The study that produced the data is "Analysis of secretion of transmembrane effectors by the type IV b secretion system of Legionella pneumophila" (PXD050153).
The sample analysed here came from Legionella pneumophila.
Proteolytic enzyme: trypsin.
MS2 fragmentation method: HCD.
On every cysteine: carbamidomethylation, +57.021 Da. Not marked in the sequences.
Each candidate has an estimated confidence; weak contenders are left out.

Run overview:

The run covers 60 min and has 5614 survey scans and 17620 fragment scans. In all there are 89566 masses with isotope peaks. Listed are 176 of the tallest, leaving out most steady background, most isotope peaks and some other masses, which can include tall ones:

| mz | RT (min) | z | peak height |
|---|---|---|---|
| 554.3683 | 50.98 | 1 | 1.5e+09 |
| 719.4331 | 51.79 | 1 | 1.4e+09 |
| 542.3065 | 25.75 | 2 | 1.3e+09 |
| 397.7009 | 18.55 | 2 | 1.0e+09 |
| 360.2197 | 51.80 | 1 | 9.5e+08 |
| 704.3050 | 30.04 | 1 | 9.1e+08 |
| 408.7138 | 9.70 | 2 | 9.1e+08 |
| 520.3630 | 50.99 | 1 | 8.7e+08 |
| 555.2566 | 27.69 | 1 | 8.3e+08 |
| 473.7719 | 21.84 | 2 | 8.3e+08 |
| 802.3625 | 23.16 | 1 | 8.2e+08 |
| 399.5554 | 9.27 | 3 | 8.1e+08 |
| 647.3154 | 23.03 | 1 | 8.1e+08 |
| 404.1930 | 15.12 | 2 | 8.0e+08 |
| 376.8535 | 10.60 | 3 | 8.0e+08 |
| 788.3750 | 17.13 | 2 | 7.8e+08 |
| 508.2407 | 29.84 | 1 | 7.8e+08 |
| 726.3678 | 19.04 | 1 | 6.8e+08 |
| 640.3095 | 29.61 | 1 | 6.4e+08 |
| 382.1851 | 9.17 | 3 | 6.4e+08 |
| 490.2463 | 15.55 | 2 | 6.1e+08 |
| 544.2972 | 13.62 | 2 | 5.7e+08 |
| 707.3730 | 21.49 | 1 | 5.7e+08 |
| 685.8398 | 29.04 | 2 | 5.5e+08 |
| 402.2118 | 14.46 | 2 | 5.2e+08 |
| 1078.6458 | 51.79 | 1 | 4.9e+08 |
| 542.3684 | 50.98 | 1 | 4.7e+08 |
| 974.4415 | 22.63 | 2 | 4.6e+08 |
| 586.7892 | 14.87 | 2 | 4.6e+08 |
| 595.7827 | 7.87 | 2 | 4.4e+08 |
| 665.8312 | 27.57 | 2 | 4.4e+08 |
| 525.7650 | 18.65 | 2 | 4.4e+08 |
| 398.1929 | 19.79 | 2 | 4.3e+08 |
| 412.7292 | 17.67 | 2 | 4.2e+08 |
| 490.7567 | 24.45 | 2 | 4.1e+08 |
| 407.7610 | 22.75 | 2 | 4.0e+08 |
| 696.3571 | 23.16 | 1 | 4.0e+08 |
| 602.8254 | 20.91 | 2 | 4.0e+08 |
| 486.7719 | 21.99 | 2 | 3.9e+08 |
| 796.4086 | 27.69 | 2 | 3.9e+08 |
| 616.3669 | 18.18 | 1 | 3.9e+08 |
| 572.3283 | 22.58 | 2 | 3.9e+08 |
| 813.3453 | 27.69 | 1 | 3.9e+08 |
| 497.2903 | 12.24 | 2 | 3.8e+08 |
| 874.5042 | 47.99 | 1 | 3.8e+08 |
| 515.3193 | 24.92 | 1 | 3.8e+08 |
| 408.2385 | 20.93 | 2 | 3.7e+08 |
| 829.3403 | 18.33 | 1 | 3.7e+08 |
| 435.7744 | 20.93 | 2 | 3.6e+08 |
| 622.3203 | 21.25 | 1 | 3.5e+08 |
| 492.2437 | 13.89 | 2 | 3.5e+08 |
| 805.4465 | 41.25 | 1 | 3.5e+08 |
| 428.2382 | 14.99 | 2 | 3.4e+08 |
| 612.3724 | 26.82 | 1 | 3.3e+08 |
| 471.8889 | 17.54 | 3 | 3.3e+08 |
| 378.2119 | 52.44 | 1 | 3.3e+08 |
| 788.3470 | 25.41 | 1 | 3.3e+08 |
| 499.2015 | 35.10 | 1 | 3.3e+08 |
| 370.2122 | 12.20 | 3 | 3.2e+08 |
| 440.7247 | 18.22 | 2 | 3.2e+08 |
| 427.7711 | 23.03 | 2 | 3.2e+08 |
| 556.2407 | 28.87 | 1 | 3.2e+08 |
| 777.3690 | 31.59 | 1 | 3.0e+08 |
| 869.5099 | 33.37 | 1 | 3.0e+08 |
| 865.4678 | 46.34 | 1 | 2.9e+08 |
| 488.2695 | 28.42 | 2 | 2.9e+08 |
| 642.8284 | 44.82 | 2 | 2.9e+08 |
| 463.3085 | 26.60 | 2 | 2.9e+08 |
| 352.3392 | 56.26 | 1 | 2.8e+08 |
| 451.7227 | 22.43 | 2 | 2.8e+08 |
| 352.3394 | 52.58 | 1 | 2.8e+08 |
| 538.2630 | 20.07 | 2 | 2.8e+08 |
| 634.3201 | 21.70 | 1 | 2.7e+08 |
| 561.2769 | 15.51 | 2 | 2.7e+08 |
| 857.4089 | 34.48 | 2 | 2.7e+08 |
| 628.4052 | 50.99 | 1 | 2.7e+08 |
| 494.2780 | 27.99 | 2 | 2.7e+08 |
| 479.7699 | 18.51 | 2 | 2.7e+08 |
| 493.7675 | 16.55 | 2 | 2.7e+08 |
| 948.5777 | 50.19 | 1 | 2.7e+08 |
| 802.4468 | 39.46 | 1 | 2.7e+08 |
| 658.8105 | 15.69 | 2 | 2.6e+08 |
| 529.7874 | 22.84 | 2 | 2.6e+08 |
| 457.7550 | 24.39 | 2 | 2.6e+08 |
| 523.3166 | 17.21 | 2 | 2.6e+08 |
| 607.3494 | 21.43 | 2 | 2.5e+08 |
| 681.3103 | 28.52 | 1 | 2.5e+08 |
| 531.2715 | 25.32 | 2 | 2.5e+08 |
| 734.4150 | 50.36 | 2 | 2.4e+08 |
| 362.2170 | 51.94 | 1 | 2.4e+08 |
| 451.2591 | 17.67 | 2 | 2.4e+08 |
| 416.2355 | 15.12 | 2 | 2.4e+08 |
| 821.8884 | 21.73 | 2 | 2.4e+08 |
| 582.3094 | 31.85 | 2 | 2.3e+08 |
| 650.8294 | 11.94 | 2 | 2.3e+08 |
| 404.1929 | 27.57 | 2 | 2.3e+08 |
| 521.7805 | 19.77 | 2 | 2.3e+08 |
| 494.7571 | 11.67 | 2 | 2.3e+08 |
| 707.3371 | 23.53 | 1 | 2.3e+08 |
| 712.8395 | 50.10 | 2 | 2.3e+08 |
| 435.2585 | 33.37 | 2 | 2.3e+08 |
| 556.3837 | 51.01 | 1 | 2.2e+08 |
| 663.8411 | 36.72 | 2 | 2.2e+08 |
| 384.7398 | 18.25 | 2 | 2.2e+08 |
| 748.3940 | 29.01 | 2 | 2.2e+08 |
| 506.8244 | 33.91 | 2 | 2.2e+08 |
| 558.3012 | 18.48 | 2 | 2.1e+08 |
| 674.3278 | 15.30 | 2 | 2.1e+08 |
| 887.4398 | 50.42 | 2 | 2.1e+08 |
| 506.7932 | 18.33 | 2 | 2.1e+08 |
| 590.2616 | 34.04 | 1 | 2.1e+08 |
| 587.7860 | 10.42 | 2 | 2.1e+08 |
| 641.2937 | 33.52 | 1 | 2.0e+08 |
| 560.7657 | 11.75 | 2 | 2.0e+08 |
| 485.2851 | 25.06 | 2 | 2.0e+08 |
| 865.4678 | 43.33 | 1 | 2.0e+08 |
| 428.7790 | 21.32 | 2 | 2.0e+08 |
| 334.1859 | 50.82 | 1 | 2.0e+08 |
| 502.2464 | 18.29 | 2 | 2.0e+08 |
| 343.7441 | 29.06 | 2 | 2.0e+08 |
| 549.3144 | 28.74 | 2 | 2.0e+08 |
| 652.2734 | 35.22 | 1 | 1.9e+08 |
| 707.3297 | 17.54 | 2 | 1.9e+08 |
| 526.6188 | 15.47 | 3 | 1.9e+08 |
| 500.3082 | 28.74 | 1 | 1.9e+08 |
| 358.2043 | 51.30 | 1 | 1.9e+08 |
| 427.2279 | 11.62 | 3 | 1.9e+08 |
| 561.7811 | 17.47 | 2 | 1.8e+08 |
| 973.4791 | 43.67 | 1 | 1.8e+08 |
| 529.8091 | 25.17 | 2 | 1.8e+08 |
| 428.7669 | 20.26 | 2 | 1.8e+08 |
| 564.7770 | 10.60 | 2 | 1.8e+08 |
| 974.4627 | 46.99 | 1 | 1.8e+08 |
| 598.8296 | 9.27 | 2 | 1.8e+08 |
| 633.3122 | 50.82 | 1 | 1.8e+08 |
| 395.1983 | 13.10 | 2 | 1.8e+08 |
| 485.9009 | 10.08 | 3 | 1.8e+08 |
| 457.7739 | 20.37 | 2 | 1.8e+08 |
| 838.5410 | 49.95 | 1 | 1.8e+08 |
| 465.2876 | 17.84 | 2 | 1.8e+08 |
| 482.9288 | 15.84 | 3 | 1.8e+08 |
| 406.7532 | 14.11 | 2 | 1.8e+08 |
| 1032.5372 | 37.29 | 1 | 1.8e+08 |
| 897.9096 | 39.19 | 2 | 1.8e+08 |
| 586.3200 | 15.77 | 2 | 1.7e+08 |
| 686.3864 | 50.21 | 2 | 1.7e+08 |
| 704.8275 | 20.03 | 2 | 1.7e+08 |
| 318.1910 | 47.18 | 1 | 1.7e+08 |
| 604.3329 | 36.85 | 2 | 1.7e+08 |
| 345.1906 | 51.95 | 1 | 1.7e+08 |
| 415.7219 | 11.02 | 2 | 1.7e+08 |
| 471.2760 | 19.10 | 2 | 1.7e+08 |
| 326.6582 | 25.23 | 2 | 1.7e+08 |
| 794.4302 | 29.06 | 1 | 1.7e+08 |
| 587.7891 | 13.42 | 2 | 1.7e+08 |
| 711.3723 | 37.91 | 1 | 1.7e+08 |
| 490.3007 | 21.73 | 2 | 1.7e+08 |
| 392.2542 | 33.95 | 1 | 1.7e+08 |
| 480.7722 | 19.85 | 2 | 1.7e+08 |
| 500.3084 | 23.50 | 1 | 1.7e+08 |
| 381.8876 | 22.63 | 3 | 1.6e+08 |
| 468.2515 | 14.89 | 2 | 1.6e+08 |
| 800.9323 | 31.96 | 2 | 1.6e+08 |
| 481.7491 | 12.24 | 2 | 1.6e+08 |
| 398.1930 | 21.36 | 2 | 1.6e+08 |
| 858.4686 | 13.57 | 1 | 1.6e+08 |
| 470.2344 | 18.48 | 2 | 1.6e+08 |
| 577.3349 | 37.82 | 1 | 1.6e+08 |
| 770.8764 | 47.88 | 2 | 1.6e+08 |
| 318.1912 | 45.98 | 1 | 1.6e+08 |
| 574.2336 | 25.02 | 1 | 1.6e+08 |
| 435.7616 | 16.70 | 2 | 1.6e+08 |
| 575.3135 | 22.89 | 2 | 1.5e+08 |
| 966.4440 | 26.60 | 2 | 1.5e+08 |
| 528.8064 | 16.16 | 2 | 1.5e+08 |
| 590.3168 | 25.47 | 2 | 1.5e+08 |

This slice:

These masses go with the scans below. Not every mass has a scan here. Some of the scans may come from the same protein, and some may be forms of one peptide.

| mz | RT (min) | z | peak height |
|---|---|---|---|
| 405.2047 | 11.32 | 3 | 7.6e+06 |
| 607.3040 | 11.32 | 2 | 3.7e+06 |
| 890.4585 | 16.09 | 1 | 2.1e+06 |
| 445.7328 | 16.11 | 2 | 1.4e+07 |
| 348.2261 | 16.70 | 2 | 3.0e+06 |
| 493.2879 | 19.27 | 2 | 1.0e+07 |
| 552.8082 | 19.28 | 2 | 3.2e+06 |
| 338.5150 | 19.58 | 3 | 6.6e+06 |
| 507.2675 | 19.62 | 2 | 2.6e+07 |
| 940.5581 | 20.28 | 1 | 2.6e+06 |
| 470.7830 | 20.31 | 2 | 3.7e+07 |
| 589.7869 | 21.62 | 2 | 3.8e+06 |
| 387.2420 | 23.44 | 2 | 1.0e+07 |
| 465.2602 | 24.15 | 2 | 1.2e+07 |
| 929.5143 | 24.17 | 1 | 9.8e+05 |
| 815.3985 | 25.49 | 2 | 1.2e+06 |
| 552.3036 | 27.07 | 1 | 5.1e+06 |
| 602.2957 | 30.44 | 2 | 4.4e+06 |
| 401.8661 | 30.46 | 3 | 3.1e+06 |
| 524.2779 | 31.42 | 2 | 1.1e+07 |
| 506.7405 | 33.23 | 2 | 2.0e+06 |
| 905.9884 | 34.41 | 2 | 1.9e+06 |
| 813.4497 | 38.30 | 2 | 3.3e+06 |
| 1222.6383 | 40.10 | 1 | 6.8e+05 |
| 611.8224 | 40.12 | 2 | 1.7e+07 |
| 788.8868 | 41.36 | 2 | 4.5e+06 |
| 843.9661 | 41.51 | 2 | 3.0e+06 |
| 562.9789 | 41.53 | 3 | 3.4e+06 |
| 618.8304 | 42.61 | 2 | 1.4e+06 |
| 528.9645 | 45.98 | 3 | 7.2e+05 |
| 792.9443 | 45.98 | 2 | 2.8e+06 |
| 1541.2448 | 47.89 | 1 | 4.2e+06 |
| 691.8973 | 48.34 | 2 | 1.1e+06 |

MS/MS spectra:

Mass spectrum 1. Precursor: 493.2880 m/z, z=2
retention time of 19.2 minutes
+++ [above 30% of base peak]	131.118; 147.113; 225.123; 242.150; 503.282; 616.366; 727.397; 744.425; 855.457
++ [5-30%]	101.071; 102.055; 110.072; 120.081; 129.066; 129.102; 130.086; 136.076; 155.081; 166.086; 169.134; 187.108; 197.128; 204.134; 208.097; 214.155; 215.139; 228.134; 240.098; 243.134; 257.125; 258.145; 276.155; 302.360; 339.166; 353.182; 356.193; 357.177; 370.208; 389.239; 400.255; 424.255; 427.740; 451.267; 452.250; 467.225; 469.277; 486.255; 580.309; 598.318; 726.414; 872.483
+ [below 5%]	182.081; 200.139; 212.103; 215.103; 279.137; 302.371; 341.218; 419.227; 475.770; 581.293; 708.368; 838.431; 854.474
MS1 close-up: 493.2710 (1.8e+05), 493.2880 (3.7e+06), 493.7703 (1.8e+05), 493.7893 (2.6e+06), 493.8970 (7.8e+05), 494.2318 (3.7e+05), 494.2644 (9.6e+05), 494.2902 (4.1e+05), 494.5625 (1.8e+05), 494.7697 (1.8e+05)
Fragment assignments: 101.071 imm Q, 102.055 imm E, 129.102 y1-H2O, 130.086 y1-NH3, 147.113 y1, 200.139 internal-LN-CO, 214.155 a2, 215.139 internal-LE-CO, 225.123 b2-NH3, 228.134 internal-LN, 242.150 b2, 243.134 internal-LE, 257.125 internal-QQ, 258.145 y2-H2O, 276.155 y2, 339.166 internal-NLE-H2O, 341.218 internal-LNL, 353.182 b3-NH3, 356.193 internal-QLN, 357.177 internal-NLE, 370.208 b3, 389.239 y3, 427.740 y7-H2O++, 469.277 internal-QLNL, 486.255 y4-NH3, 503.282 y4, 580.309 b5-NH3, 616.366 y5, 726.414 y6-H2O, 727.397 y6-NH3, 744.425 y6, 854.474 y7-H2O, 855.457 y7-NH3, 872.483 y7
Proposed peptide: LQQLNLEK
Conf.: confident, 99%
From: Long-chain-fatty-acid--CoA ligase (JBK99_01930, A0AAN5Q1R4)

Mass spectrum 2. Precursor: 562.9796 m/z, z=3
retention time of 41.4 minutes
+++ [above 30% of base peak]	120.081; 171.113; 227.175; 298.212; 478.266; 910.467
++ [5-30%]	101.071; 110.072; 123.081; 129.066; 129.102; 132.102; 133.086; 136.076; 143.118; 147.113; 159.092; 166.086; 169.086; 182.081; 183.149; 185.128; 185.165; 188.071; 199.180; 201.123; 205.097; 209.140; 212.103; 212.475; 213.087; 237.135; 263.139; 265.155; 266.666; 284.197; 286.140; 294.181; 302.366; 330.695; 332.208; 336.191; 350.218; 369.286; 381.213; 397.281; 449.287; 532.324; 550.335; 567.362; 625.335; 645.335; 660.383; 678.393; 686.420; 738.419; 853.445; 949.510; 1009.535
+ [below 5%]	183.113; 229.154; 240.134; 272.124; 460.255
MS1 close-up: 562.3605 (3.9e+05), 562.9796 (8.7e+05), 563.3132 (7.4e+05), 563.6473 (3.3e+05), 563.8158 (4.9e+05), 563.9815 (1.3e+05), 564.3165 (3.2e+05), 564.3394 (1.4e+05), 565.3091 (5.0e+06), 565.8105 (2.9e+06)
Fragment assignments: 101.071 imm Q, 110.072 imm H, 120.081 imm F, 129.102 y1-H2O, 147.113 y1, 183.113 internal-VT-H2O, 201.123 internal-VT, 209.140 a2, 237.135 b2, 266.666 b5-H2O++, 272.124 internal-VGD, 286.140 internal-GDL, 294.181 y2, 330.695 b6-H2O++, 332.208 b3-H2O, 350.218 b3, 381.213 y3, 449.287 b4, 460.255 y4-H2O, 478.266 y4, 532.324 b5-H2O, 550.335 b5, 625.335 y5, 660.383 b6-H2O, 678.393 b6, 738.419 y6, 853.445 y7, 910.467 y8, 949.510 b9, 1009.535 y9
Proposed peptide: HVIVTQVGDLFPSFK
Conf.: confident, 99%
From: Long-chain-fatty-acid--CoA ligase (JBK99_01930, A0AAN5Q1R4)

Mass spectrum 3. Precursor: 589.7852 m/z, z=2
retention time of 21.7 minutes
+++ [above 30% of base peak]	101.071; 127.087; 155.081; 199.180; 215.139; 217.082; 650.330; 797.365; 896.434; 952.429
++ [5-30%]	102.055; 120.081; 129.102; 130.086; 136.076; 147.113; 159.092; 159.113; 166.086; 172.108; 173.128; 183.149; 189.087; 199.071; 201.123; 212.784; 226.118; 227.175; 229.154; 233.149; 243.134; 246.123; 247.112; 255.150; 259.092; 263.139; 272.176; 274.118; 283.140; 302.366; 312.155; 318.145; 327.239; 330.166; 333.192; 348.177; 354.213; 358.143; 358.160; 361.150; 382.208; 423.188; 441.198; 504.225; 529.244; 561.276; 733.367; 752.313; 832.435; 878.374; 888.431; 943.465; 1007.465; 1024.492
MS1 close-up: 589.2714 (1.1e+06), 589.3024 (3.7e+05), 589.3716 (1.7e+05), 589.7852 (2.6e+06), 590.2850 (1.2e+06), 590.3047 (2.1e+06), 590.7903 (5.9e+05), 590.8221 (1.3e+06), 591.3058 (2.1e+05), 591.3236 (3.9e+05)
Fragment assignments: 101.071 imm Q, 127.087 a2, 129.102 y1-H2O, 130.086 y1-NH3, 136.076 imm Y, 147.113 y1, 155.081 b2, 159.092 imm W, 283.140 b3, 318.145 internal-PGY, 333.192 y2, 354.213 a4, 382.208 b4, 504.225 internal-PGYW, 529.244 b5, 561.276 y9++, 650.330 y5, 733.367 y6-CH4SO, 797.365 y6, 832.435 y7-CH4SO, 896.434 y7, 1007.465 y8-NH3, 1024.492 y8
Proposed peptide: GPQVM[+15.9949]PGYWK
Conf.: confident, 99%
From: Long-chain-fatty-acid--CoA ligase (JBK99_01930, A0AAN5Q1R4)

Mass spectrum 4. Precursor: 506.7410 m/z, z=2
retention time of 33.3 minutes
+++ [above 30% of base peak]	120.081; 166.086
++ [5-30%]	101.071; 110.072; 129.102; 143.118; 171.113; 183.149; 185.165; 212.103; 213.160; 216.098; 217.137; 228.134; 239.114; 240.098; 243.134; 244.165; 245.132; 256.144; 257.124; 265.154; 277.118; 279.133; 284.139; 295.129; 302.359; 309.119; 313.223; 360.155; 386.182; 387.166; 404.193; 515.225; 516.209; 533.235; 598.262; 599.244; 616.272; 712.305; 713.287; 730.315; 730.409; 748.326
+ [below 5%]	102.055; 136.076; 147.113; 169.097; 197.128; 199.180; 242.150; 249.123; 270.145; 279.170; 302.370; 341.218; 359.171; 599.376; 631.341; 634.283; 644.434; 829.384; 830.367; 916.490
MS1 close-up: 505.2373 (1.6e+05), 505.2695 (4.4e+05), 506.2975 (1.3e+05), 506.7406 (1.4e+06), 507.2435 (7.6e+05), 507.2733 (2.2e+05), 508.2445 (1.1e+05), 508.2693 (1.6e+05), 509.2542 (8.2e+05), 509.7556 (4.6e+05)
Fragment assignments: 101.071 a1, 102.055 imm E, 120.081 imm F, 166.086 y1, 216.098 internal-TN, 239.114 b2-H2O, 240.098 b2-NH3, 249.123 internal-FE-CO, 257.124 b2, 265.154 y2, 277.118 internal-FE, 386.182 b3-H2O, 387.166 b3-NH3, 404.193 b3, 515.225 b4-H2O, 516.209 b4-NH3, 533.235 b4, 616.272 b5-H2O, 634.283 b5, 730.315 b6-H2O, 748.326 b6, 829.384 b7-H2O, 830.367 b7-NH3
Proposed peptide: QQFETNVF
Conf.: confident, 99%
From: KR domain-containing protein (C3928_08500, A0A2S6F027)

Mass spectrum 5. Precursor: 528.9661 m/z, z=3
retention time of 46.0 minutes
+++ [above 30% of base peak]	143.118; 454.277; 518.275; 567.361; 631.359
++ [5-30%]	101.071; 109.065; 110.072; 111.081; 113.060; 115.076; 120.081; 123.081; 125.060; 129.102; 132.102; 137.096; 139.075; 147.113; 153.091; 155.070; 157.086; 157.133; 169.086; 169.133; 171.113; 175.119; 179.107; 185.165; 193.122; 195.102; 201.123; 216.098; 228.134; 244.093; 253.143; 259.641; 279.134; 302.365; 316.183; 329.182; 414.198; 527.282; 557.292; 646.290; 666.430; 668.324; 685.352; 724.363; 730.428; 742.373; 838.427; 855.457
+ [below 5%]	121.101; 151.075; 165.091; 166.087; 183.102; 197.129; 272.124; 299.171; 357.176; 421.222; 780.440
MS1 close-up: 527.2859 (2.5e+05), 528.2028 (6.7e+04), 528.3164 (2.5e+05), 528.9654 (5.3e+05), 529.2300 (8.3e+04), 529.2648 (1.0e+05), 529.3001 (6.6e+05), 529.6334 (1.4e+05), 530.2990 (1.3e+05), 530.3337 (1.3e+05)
Fragment assignments: 101.071 imm Q, 143.118 a2, 171.113 b2, 175.119 y1, 259.641 y4++, 299.171 b3, 316.183 y5++, 329.182 internal-LTN, 357.176 internal-LQD, 414.198 b4, 421.222 y3, 454.277 y4-CH4SO, 518.275 y4, 527.282 b5, 567.361 y5-CH4SO, 631.359 y5, 666.430 y6-CH4SO, 724.363 b7-H2O, 730.428 y6, 742.373 b7, 838.427 b8-NH3, 855.457 b8
Proposed peptide: GLQDLTNLVIPVM[+15.9949]R
Conf.: confident, 99%
From: KR domain-containing protein (C3928_08500, A0A2S6F027)

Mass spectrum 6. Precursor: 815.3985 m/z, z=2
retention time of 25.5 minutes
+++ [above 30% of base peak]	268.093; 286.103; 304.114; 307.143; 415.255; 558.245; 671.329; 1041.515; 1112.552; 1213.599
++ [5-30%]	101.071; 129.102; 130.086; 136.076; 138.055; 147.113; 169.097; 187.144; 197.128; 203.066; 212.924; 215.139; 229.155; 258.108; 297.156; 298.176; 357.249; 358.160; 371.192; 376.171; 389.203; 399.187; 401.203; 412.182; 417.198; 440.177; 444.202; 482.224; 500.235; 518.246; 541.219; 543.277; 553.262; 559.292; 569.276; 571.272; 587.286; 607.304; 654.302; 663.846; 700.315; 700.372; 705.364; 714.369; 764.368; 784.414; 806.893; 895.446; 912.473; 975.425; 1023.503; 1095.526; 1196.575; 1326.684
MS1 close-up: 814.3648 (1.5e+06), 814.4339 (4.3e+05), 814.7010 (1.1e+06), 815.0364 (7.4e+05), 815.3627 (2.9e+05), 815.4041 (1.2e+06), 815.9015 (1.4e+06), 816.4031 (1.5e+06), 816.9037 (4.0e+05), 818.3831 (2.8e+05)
Fragment assignments: 101.071 imm Q, 129.102 y1-H2O, 130.086 y1-NH3, 147.113 y1, 187.144 internal-TL-CO, 197.128 internal-TL-H2O, 203.066 b2, 215.139 internal-TL, 258.108 internal-EQ, 286.103 b3-H2O, 304.114 b3, 307.143 y2, 371.192 internal-EQI, 389.203 a4, 399.187 b4-H2O, 417.198 b4, 444.202 y3, 500.235 b5-H2O, 518.246 b5, 541.219 y4-NH3, 558.245 y4, 571.272 b6-H2O, 607.304 y10++, 654.302 y5-NH3, 663.846 y11++, 671.329 y5, 700.315 b7-H2O, 705.364 y12-H2O++, 714.369 y12++, 784.414 y6, 806.893 precursor-NH3++, 895.446 y7-NH3, 912.473 y7, 1023.503 y8-H2O, 1041.515 y8, 1095.526 y9-NH3, 1112.552 y9, 1196.575 y10-NH3, 1213.599 y10, 1326.684 y11
Proposed peptide: DSTLTAEQIINHCK
Conf.: confident, 99%
From: Long-chain-fatty-acid--CoA ligase (JBK99_01930, A0AAN5Q1R4)

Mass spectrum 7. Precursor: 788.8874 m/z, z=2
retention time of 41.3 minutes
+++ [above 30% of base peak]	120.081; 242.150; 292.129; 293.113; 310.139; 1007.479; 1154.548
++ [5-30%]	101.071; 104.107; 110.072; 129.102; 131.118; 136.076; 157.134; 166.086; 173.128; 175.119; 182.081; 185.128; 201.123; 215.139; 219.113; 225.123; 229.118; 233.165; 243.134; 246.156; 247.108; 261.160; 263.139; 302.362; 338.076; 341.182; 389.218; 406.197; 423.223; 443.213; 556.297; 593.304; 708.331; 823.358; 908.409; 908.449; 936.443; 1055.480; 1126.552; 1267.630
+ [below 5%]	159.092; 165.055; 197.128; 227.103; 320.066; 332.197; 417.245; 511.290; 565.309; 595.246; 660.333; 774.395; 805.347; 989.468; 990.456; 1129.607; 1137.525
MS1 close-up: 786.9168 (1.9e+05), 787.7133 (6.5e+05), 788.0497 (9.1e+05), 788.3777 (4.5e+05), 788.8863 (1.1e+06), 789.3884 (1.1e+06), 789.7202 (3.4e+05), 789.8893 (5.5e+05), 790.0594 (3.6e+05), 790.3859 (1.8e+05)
Fragment assignments: 101.071 imm Q, 110.072 imm H, 120.081 imm F, 136.076 imm Y, 157.134 internal-IA-CO, 182.081 y1, 185.128 internal-IA, 201.123 a2, 215.139 internal-EL-CO, 219.113 internal-AF, 225.123 internal-EL-H2O, 229.118 b2, 233.165 internal-FL-CO, 242.150 internal-LQ, 243.134 internal-EL, 261.160 internal-FL, 292.129 y2-H2O, 293.113 y2-NH3, 310.139 y2, 332.197 internal-IAF, 389.218 internal-FLQ, 406.197 y3-NH3, 423.223 y3, 565.309 a5, 593.304 b5, 708.331 b6, 805.347 b7-H2O, 823.358 b7, 908.449 a8, 936.443 b8, 989.468 b9-H2O, 990.456 b9-NH3, 1007.479 b9, 1126.552 a10, 1137.525 b10-NH3, 1154.548 b10, 1267.630 b11
Proposed peptide: VELNHDDIAFLQY
Conf.: confident, 99%
From: Long-chain-fatty-acid--CoA ligase (JBK99_01930, A0AAN5Q1R4)

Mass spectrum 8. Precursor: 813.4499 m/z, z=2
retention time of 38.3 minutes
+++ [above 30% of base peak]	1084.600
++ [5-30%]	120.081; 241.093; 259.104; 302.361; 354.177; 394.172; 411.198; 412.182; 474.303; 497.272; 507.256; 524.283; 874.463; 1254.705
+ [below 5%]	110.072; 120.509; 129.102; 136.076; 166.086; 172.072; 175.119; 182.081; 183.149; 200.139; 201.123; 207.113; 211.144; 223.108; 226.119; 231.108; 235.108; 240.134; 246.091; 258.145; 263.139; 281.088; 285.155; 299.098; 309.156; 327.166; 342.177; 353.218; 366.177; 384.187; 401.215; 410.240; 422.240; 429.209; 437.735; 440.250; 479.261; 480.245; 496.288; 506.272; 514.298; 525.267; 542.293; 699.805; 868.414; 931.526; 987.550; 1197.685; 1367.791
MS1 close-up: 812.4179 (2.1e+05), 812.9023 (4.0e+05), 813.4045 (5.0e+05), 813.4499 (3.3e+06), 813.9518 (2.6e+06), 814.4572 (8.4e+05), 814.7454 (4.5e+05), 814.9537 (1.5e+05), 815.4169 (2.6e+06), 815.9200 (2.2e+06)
Fragment assignments: 172.072 b2, 175.119 y1, 183.149 internal-LP-CO, 201.123 internal-SI, 211.144 internal-LP, 231.108 a3, 240.134 internal-GSI-H2O, 241.093 b3-H2O, 258.145 internal-GSI, 259.104 b3, 354.177 b4-H2O, 401.215 a5, 411.198 b5-H2O, 412.182 b5-NH3, 429.209 b5, 437.735 y8++, 474.303 y4, 514.298 a6, 524.283 b6-H2O, 525.267 b6-NH3, 542.293 b6, 874.463 y8, 987.550 y9, 1084.600 y10, 1197.685 y11, 1254.705 y12, 1367.791 y13
Proposed peptide: NGSIGLPLPSTDVSIR
Conf.: confident, 99%
From: Long-chain-fatty-acid--CoA ligase (JBK99_01930, A0AAN5Q1R4)

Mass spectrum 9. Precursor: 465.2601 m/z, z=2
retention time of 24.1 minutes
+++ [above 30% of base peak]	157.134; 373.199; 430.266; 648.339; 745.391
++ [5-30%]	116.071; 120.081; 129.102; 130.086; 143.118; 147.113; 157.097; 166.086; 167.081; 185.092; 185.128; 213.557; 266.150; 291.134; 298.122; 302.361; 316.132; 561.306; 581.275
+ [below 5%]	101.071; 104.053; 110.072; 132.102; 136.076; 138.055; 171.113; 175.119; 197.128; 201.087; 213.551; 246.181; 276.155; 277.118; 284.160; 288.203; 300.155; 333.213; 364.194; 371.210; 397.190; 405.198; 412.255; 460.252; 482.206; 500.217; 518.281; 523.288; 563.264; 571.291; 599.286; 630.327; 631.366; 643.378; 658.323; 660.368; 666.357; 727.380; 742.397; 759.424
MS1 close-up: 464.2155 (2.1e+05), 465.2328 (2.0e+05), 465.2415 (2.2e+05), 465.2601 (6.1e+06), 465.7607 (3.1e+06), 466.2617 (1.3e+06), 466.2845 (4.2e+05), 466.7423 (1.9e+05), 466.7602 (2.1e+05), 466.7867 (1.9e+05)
Fragment assignments: 104.053 imm M, 129.102 y1-H2O, 130.086 y1-NH3, 147.113 y1, 157.097 internal-PS-CO, 157.134 a2, 167.081 internal-PS-H2O, 185.092 internal-PS, 185.128 b2, 246.181 y2, 266.150 internal-PSV-H2O, 284.160 internal-PSV, 298.122 internal-PSM-H2O, 316.132 internal-PSM, 333.213 y3, 364.194 y7-H2O++, 373.199 y7++, 412.255 y4-H2O, 430.266 y4, 500.217 internal-PSMPS, 561.306 y5, 599.286 internal-PSMPSV, 630.327 y6-H2O, 648.339 y6, 727.380 y7-H2O, 745.391 y7
Proposed peptide: ALPSMPSVK
Conf.: confident, 99%
From: Long-chain-fatty-acid--CoA ligase (JBK99_01930, A0AAN5Q1R4)

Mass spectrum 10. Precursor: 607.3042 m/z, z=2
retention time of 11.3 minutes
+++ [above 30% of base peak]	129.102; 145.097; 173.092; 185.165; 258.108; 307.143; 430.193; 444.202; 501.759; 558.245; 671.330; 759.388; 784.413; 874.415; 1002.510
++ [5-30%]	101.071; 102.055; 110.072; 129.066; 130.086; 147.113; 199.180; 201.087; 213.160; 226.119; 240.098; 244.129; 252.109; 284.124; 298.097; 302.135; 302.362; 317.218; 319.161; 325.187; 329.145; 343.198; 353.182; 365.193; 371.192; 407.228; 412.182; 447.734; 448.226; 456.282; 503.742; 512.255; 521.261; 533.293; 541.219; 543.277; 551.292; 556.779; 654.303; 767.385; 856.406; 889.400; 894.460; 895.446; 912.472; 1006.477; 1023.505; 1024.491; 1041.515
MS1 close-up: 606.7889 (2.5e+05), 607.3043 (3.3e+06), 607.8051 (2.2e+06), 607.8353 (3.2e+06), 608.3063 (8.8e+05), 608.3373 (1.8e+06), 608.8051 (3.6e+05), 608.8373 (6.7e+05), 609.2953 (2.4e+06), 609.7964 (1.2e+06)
Relative to scan 6, this peptide measures about 416.19 Da lighter. The peaks in common include that scan's y1, y2, y3, y4, y5, y6, y7 and y8.
Fragment assignments: 101.071 imm Q, 102.055 imm E, 110.072 imm H, 129.102 y1-H2O, 130.086 y1-NH3, 145.097 a2, 147.113 y1, 173.092 b2, 201.087 internal-AE, 240.098 internal-EQ-H2O, 252.109 internal-NH, 258.108 internal-EQ, 284.124 b3-H2O, 298.097 internal-HC, 302.135 b3, 307.143 y2, 329.145 internal-AEQ, 353.182 internal-EQI-H2O, 365.193 internal-INH, 371.192 internal-EQI, 412.182 b4-H2O, 430.193 b4, 444.202 y3, 448.226 y7-NH3++, 512.255 y8-H2O++, 521.261 y8++, 541.219 y4-NH3, 543.277 b5, 556.779 y9++, 558.245 y4, 654.303 y5-NH3, 671.330 y5, 767.385 y6-NH3, 784.413 y6, 895.446 y7-NH3, 912.472 y7, 1023.505 y8-H2O, 1024.491 y8-NH3, 1041.515 y8
Proposed peptide: TAEQIINHCK
Conf.: confident, 99%
From: Long-chain-fatty-acid--CoA ligase (JBK99_01930, A0AAN5Q1R4)

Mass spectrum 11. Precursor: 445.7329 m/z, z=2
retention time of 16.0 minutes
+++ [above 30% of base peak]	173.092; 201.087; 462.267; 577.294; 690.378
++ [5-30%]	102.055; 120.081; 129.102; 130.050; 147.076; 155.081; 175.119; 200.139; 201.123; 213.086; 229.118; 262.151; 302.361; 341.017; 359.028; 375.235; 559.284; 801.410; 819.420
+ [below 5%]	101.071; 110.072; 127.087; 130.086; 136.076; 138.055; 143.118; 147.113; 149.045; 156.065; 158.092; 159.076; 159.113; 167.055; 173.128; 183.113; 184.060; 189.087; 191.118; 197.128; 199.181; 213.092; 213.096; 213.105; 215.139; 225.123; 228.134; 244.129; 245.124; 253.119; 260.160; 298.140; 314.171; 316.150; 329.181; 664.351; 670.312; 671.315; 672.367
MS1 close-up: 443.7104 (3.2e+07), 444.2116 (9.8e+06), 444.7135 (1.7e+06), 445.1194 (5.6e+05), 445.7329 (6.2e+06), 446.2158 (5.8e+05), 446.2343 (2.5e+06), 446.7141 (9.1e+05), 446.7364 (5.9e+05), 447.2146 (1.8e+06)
Fragment assignments: 102.055 imm E, 158.092 y1-NH3, 173.092 a2, 173.128 internal-SL-CO, 175.119 y1, 183.113 internal-SL-H2O, 201.087 b2, 201.123 internal-SL, 229.118 internal-LD, 245.124 y2-NH3, 262.151 y2, 298.140 internal-LDS-H2O, 314.171 b3, 316.150 internal-LDS, 375.235 y3, 462.267 y4, 559.284 y5-H2O, 577.294 y5, 672.367 y6-H2O, 690.378 y6, 801.410 y7-H2O, 819.420 y7
Proposed peptide: AELDSLSR
Conf.: confident, 99%
From: Long-chain-fatty-acid--CoA ligase (JBK99_01930, A0AAN5Q1R4)

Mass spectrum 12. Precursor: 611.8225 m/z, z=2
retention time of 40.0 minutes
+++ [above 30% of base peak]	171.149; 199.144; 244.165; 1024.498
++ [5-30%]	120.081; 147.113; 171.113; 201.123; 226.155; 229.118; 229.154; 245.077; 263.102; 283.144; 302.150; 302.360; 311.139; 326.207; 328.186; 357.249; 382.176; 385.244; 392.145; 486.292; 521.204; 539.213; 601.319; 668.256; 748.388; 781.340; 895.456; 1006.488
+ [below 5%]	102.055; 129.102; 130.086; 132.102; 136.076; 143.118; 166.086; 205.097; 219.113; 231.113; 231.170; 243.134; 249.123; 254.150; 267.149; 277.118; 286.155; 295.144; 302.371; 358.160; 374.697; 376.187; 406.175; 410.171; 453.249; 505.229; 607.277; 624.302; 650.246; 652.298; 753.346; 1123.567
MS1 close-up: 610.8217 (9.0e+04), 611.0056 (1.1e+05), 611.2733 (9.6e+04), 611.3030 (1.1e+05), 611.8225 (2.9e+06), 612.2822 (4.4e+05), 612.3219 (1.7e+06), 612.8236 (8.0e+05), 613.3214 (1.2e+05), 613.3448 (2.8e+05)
Fragment assignments: 102.055 imm E, 120.081 imm F, 129.102 y1-H2O, 130.086 y1-NH3, 147.113 y1, 171.149 a2, 199.144 b2, 201.123 internal-VE-CO, 226.155 y2-H2O, 229.118 internal-VE, 243.134 internal-EL, 244.165 y2, 245.077 internal-DE, 249.123 internal-EF-CO, 263.102 internal-FD, 267.149 internal-FF-CO, 277.118 internal-EF, 295.144 internal-FF, 328.186 b3, 357.249 y3, 358.160 internal-DEL, 374.697 y6++, 376.187 internal-VEF, 392.145 internal-FDE, 410.171 internal-FFD, 486.292 y4, 505.229 internal-FDEL, 539.213 internal-EFFD, 601.319 y5, 748.388 y6, 895.456 y7, 1006.488 y8-H2O, 1024.498 y8, 1123.567 y9
Proposed peptide: VVEFFDELPK
Conf.: confident, 99%
From: Long-chain-fatty-acid--CoA ligase (JBK99_01930, A0AAN5Q1R4)

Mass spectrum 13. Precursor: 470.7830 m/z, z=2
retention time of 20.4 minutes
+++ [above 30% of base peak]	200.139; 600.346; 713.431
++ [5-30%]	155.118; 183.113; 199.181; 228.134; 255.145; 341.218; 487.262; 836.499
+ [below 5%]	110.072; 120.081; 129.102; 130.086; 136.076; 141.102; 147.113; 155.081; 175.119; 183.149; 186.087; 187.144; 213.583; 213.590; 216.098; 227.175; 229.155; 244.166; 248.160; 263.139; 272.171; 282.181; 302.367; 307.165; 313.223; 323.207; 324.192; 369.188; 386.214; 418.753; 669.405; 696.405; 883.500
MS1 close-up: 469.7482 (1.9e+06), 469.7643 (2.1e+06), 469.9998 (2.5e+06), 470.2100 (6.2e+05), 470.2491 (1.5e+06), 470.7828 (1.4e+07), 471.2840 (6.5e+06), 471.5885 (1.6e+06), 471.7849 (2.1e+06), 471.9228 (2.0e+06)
Fragment assignments: 175.119 y1, 199.181 internal-IL-CO, 200.139 a2, 216.098 internal-TN, 227.175 internal-IL, 228.134 b2, 255.145 y2-NH3, 272.171 y2, 313.223 a3, 323.207 b3-H2O, 324.192 b3-NH3, 341.218 b3, 369.188 y3-NH3, 386.214 y3, 487.262 y4, 600.346 y5, 696.405 y6-NH3, 713.431 y6
Proposed peptide: NILITNPR
Conf.: confident, 99%
From: Long-chain-fatty-acid--CoA ligase (JBK99_01930, A0AAN5Q1R4)

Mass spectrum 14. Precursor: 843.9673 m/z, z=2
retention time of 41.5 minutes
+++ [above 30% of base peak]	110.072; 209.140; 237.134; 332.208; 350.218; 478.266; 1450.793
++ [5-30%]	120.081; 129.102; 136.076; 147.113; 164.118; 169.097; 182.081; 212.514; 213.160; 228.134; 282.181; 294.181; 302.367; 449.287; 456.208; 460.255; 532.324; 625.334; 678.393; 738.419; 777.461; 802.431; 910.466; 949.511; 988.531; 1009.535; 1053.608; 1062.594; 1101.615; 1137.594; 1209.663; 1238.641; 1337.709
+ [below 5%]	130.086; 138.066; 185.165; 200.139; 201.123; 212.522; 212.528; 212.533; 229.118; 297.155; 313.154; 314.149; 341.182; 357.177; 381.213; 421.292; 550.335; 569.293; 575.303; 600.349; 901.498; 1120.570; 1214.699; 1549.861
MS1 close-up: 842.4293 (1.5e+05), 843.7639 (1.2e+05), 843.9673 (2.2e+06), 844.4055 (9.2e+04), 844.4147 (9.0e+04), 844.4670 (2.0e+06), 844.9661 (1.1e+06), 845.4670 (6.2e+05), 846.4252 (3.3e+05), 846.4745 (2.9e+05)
The same neutral mass as scan 2, in a different charge state and at about the same time. Recurring here: that scan's y1, y2, y3, y4, y5, y6, y8 and y9.
Fragment assignments: 110.072 imm H, 120.081 imm F, 129.102 y1-H2O, 130.086 y1-NH3, 147.113 y1, 185.165 internal-VI-CO, 200.139 internal-QV-CO, 201.123 internal-VT, 209.140 a2, 213.160 internal-VI, 228.134 internal-QV, 229.118 internal-DL, 237.134 b2, 294.181 y2, 332.208 b3-H2O, 350.218 b3, 381.213 y3, 421.292 a4, 449.287 b4, 460.255 y4-H2O, 478.266 y4, 532.324 b5-H2O, 550.335 b5, 625.334 y5, 678.393 b6, 738.419 y6, 777.461 b7, 910.466 y8, 949.511 b9, 1009.535 y9, 1062.594 b10, 1120.570 y10-NH3, 1137.594 y10, 1209.663 b11, 1238.641 y11, 1337.709 y12, 1450.793 y13, 1549.861 y14
Proposed peptide: HVIVTQVGDLFPSFK
Conf.: confident, 99%
From: Long-chain-fatty-acid--CoA ligase (JBK99_01930, A0AAN5Q1R4)

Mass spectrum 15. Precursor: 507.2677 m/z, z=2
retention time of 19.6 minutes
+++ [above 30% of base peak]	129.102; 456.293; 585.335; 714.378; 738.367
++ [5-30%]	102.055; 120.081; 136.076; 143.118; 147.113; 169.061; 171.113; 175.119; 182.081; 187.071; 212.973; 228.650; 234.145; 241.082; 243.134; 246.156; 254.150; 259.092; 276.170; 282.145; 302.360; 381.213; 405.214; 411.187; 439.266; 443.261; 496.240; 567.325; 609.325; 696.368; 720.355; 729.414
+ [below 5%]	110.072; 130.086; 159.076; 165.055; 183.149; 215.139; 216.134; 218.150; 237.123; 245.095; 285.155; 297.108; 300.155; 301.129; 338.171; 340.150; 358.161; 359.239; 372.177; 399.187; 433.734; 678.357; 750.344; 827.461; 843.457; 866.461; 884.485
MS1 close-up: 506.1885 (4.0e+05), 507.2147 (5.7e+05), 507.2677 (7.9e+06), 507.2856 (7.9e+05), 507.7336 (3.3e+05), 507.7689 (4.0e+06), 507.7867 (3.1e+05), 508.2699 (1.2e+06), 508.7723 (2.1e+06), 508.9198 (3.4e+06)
Fragment assignments: 102.055 imm E, 120.081 imm F, 129.102 y1-H2O, 130.086 y1-NH3, 147.113 y1, 216.134 y2-H2O, 234.145 y2, 276.170 b2, 381.213 y3, 405.214 b3, 433.734 y7++, 496.240 y4, 609.325 y5, 720.355 y6-H2O, 738.367 y6, 866.461 y7
Proposed peptide: FKEIDFSK
Conf.: confident, 99%
From: Long-chain-fatty-acid--CoA ligase (JBK99_01930, A0AAN5Q1R4)

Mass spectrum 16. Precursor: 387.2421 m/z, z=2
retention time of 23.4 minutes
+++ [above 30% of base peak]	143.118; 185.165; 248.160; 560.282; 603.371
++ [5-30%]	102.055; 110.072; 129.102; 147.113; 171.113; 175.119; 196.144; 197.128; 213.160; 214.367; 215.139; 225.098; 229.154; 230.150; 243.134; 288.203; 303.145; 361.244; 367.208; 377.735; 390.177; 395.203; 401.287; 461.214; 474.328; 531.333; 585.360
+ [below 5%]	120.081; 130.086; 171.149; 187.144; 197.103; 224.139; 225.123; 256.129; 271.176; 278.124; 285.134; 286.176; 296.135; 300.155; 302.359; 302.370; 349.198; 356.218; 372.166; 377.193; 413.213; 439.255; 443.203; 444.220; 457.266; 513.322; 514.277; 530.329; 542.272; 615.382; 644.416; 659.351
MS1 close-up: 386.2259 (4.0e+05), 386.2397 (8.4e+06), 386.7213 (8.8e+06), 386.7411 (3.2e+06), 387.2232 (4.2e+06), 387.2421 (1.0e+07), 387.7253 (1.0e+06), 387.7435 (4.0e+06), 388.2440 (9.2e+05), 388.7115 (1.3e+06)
Fragment assignments: no assignments
Proposed peptide: unknown

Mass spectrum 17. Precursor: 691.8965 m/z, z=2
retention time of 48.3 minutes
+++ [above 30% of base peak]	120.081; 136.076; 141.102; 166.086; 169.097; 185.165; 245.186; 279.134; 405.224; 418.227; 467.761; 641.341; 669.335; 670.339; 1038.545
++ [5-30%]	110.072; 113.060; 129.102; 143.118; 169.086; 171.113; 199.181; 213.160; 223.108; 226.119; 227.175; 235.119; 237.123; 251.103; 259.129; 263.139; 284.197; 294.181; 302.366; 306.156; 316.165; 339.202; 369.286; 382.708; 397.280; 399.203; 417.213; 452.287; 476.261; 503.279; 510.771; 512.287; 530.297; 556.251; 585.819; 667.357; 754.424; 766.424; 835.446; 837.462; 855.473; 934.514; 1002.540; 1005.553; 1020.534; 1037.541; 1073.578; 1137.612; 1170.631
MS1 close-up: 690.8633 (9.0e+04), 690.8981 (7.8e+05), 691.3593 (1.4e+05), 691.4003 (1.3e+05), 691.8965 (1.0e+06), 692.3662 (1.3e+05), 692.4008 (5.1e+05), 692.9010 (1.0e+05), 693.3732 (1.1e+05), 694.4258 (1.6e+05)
Fragment assignments: 110.072 imm H, 120.081 imm F, 166.086 y1, 185.165 a2, 213.160 b2, 237.123 y2, 306.156 internal-PHA, 316.165 internal-PAF, 405.224 internal-PHAV, 417.213 internal-PAFT, 476.261 internal-PHAVA, 530.297 internal-PAFTI, 585.819 y11++, 641.341 y6, 754.424 y7, 837.462 y8-H2O, 855.473 y8, 1002.540 y9, 1073.578 y10, 1170.631 y11
Proposed peptide: LVPAFTIPHAVAF
Conf.: confident, 99%
From: Long-chain-fatty-acid--CoA ligase (JBK99_01930, A0AAN5Q1R4)

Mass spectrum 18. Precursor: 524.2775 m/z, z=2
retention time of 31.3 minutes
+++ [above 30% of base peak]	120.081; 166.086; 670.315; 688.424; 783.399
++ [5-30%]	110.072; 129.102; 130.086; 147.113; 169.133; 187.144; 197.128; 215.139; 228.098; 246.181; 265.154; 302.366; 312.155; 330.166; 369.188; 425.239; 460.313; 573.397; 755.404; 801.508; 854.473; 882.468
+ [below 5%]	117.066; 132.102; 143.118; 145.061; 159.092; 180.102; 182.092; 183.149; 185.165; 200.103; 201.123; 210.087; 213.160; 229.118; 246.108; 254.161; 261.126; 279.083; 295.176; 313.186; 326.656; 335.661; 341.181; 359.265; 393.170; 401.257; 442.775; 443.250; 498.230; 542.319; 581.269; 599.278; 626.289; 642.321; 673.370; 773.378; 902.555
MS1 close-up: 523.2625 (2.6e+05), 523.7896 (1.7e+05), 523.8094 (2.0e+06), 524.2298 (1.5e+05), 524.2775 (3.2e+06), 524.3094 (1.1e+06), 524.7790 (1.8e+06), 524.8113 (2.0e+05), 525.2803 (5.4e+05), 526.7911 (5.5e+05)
Fragment assignments: 120.081 imm F, 166.086 y1, 185.165 internal-LV-CO, 213.160 internal-LV, 254.161 b2, 265.154 y2, 326.656 b6-H2O++, 335.661 b6++, 369.188 b3, 498.230 b4, 581.269 b5-H2O, 599.278 b5, 642.321 a6, 670.315 b6, 755.404 a7, 783.399 b7, 854.473 a8, 882.468 b8
Proposed peptide: RPDETALVF
Conf.: confident, 99%
From: Long-chain-fatty-acid--CoA ligase (JBK99_01930, A0AAN5Q1R4)

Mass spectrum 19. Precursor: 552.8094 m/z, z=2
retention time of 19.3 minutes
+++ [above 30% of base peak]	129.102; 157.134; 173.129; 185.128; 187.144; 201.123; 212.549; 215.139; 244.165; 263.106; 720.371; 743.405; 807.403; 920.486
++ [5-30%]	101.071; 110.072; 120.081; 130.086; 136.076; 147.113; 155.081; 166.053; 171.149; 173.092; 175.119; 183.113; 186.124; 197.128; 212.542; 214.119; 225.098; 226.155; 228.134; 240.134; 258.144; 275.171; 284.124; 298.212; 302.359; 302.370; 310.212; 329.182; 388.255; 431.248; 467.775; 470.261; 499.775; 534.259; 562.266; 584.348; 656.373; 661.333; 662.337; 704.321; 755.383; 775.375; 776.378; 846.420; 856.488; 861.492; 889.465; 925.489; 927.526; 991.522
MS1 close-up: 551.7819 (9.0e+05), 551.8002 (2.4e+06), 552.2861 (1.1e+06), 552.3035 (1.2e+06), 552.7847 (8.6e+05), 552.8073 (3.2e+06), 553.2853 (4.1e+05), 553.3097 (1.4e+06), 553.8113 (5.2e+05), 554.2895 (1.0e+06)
Fragment assignments: 101.071 imm Q, 129.102 y1-H2O, 130.086 y1-NH3, 147.113 y1, 157.134 a2, 185.128 b2, 258.144 y2-NH3, 275.171 y2, 298.212 b3, 329.182 internal-ALSG, 388.255 y3, 656.373 y7-CH4SO, 720.371 y7, 743.405 y8-CH4SO, 807.403 y8, 856.488 y9-CH4SO, 920.486 y9, 927.526 y10-CH4SO, 991.522 y10
Proposed peptide: LALSGGM[+15.9949]ALQK
Conf.: fairly confident, 95%
From: Long-chain-fatty-acid--CoA ligase (JBK99_01930, A0AAN5Q1R4)

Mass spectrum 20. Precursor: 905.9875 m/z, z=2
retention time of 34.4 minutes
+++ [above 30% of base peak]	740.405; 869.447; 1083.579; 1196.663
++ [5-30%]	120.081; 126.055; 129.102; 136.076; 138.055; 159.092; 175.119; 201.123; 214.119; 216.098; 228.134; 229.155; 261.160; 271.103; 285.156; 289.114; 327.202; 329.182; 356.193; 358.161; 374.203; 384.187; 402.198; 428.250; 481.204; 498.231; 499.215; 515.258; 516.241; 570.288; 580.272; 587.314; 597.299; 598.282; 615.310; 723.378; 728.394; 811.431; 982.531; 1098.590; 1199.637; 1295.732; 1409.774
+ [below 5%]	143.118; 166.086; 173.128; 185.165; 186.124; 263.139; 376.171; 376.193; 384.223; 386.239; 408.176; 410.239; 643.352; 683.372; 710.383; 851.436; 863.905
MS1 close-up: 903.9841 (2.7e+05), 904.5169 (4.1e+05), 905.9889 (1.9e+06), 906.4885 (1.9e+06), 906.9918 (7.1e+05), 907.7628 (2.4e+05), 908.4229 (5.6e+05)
Fragment assignments: 175.119 y1, 186.124 internal-NV-CO, 214.119 internal-NV, 228.134 internal-IN, 271.103 b4-H2O, 285.156 internal-GIN, 289.114 b4, 327.202 internal-INV, 374.203 a5, 376.193 y3, 384.187 b5-H2O, 384.223 internal-GINV, 402.198 b5, 428.250 internal-NVIT, 498.231 b6-H2O, 499.215 b6-NH3, 516.241 b6, 587.314 a7, 597.299 b7-H2O, 598.282 b7-NH3, 615.310 b7, 643.352 y6, 710.383 b8-H2O, 723.378 y7-NH3, 728.394 b8, 740.405 y7, 811.431 b9-H2O, 851.436 y8-H2O, 869.447 y8, 982.531 y9, 1083.579 y10, 1196.663 y11, 1295.732 y12, 1409.774 y13
Proposed peptide: SGSGINVITIEPGPINSR
Conf.: confident, 99%
From: KR domain-containing protein (C3928_08500, A0A2S6F027)

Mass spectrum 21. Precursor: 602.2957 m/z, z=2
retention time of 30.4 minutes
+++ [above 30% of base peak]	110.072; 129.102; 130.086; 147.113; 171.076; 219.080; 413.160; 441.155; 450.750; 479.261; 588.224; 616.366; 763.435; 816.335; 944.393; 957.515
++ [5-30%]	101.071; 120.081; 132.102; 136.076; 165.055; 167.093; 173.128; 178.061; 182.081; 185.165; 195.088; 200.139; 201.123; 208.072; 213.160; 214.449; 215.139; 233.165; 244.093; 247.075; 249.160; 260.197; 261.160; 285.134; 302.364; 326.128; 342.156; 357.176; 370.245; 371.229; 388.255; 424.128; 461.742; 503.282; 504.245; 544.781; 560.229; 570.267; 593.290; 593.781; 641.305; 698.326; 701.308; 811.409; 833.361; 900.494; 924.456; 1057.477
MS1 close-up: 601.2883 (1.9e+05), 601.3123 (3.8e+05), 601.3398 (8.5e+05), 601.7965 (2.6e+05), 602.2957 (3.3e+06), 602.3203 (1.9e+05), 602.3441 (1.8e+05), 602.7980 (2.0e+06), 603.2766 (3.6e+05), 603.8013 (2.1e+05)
Fragment assignments: 101.071 imm Q, 110.072 imm H, 120.081 imm F, 129.102 y1-H2O, 130.086 y1-NH3, 147.113 y1, 167.093 internal-GH-CO, 195.088 internal-GH, 219.080 a2, 233.165 internal-FI-CO, 244.093 internal-DQ, 247.075 b2, 260.197 y2, 261.160 internal-FI, 285.134 internal-HF, 326.128 internal-MGH, 342.156 b6-H2O++, 357.176 internal-IDQ, 370.245 y3-H2O, 371.229 y3-NH3, 388.255 y3, 413.160 a4, 441.155 b4, 450.750 y7++, 479.261 y8++, 503.282 y4, 504.245 internal-FIDQ, 544.781 y9++, 560.229 a5, 588.224 b5, 593.290 precursor-H2O++, 593.781 precursor-NH3++, 616.366 y5, 701.308 b6, 763.435 y6, 816.335 b7, 900.494 y7, 944.393 b8, 957.515 y8, 1057.477 b9
Proposed peptide: DMGHFIDQIK
Conf.: confident, 99%
From: Long-chain-fatty-acid--CoA ligase (JBK99_01930, A0AAN5Q1R4)

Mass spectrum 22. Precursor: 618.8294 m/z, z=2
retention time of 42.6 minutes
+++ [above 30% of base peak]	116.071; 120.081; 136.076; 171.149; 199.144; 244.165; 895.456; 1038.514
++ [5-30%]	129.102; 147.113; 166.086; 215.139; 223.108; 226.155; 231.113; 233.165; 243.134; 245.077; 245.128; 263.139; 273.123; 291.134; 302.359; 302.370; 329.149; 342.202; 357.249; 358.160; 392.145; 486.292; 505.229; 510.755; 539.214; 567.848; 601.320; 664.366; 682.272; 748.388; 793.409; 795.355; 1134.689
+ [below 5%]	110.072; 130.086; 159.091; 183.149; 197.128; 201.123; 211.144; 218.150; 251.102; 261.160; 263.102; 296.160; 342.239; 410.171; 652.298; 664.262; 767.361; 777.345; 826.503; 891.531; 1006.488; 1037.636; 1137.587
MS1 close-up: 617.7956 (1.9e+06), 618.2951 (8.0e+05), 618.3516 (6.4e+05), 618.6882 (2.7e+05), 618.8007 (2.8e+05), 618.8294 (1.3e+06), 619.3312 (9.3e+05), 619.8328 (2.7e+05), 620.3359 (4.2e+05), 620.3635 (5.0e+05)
Against scan 12, the neutral mass is about 14.01 Da heavier. Recurring here: that scan's b2, y1, y2, y3, y4, y5, y6 and y7. Shifted by that mass: scan 12's b3 to 342.202, y8 to 1038.514, y9 to 1137.587.
Fragment assignments: 120.081 imm F, 129.102 y1-H2O, 130.086 y1-NH3, 147.113 y1, 171.149 a2, 183.149 internal-LP-CO, 199.144 b2, 211.144 internal-LP, 215.139 internal-VE[+14.0157]-CO, 226.155 y2-H2O, 243.134 internal-VE[+14.0157], 244.165 y2, 245.077 internal-DE, 263.102 internal-FD, 263.139 internal-E[+14.0157]F-CO, 273.123 internal-E[+14.0157]F-H2O, 291.134 internal-E[+14.0157]F, 342.202 b3, 357.249 y3, 358.160 internal-DEL, 392.145 internal-FDE, 410.171 internal-FFD, 486.292 y4, 505.229 internal-FDEL, 510.755 y8-H2O++, 539.214 internal-FFDE, 601.320 y5, 748.388 y6, 895.456 y7, 1038.514 y8, 1137.587 y9
Proposed peptide: VVE[+14.0157]FFDELPK
Conf.: fairly confident, 90%
From: Long-chain-fatty-acid--CoA ligase (JBK99_01930, A0AAN5Q1R4)

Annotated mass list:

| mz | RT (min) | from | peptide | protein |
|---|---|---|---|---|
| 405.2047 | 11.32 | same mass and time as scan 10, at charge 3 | TAEQIINHCK | Long-chain-fatty-acid--CoA ligase (A0AAN5Q1R4) |
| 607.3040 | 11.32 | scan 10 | TAEQIINHCK | Long-chain-fatty-acid--CoA ligase (A0AAN5Q1R4) |
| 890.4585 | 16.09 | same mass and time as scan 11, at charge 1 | AELDSLSR | Long-chain-fatty-acid--CoA ligase (A0AAN5Q1R4) |
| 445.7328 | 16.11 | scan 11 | AELDSLSR | Long-chain-fatty-acid--CoA ligase (A0AAN5Q1R4) |
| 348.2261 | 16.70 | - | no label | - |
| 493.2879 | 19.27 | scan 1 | LQQLNLEK | Long-chain-fatty-acid--CoA ligase (A0AAN5Q1R4) |
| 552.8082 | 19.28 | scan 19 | LALSGGM[+15.9949]ALQK | Long-chain-fatty-acid--CoA ligase (A0AAN5Q1R4) |
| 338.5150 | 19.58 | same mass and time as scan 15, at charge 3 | FKEIDFSK | Long-chain-fatty-acid--CoA ligase (A0AAN5Q1R4) |
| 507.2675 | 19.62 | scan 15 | FKEIDFSK | Long-chain-fatty-acid--CoA ligase (A0AAN5Q1R4) |
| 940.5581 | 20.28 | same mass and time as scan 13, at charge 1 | NILITNPR | Long-chain-fatty-acid--CoA ligase (A0AAN5Q1R4) |
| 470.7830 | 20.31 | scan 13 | NILITNPR | Long-chain-fatty-acid--CoA ligase (A0AAN5Q1R4) |
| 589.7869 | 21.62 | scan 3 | GPQVM[+15.9949]PGYWK | Long-chain-fatty-acid--CoA ligase (A0AAN5Q1R4) |
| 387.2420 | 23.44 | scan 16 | no label | - |
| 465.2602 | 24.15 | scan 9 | ALPSMPSVK | Long-chain-fatty-acid--CoA ligase (A0AAN5Q1R4) |
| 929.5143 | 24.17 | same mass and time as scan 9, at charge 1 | ALPSMPSVK | Long-chain-fatty-acid--CoA ligase (A0AAN5Q1R4) |
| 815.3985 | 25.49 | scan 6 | DSTLTAEQIINHCK | Long-chain-fatty-acid--CoA ligase (A0AAN5Q1R4) |
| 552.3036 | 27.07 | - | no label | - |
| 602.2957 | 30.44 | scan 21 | DMGHFIDQIK | Long-chain-fatty-acid--CoA ligase (A0AAN5Q1R4) |
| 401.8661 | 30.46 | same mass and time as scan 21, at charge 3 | DMGHFIDQIK | Long-chain-fatty-acid--CoA ligase (A0AAN5Q1R4) |
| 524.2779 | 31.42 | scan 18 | RPDETALVF | Long-chain-fatty-acid--CoA ligase (A0AAN5Q1R4) |
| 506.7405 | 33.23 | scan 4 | QQFETNVF | KR domain-containing protein (A0A2S6F027) |
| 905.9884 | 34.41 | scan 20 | SGSGINVITIEPGPINSR | KR domain-containing protein (A0A2S6F027) |
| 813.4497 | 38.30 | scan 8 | NGSIGLPLPSTDVSIR | Long-chain-fatty-acid--CoA ligase (A0AAN5Q1R4) |
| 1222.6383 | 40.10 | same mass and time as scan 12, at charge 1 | VVEFFDELPK | Long-chain-fatty-acid--CoA ligase (A0AAN5Q1R4) |
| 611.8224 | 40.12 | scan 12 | VVEFFDELPK | Long-chain-fatty-acid--CoA ligase (A0AAN5Q1R4) |
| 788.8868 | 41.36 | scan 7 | VELNHDDIAFLQY | Long-chain-fatty-acid--CoA ligase (A0AAN5Q1R4) |
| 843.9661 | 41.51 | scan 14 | HVIVTQVGDLFPSFK | Long-chain-fatty-acid--CoA ligase (A0AAN5Q1R4) |
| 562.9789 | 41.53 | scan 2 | HVIVTQVGDLFPSFK | Long-chain-fatty-acid--CoA ligase (A0AAN5Q1R4) |
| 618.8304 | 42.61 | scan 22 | VVE[+14.0157]FFDELPK | Long-chain-fatty-acid--CoA ligase (A0AAN5Q1R4) |
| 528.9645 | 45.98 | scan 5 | GLQDLTNLVIPVM[+15.9949]R | KR domain-containing protein (A0A2S6F027) |
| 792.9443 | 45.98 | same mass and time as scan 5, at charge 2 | GLQDLTNLVIPVM[+15.9949]R | KR domain-containing protein (A0A2S6F027) |
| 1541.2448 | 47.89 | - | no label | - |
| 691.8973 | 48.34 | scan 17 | LVPAFTIPHAVAF | Long-chain-fatty-acid--CoA ligase (A0AAN5Q1R4) |

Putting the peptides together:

- Scans 1, 2, 3, 6, 7, 8, 9, 10, 11, 12, 13, 14, 15, 17, 18, 19, 21 and 22: 16 peptides of Long-chain-fatty-acid--CoA ligase (JBK99_01930, A0AAN5Q1R4). These scans cover residues 52-59, 65-72, 137-160, 174-186, 201-213, 279-296, 319-326, 329-339, 377-392, 411-429, 506-519 and 530-539 of its 569 residues.
- Scans 4, 5 and 20: 3 peptides of KR domain-containing protein (C3928_08500, A0A2S6F027). These scans cover residues 103-124 and 168-185 of its 283 residues.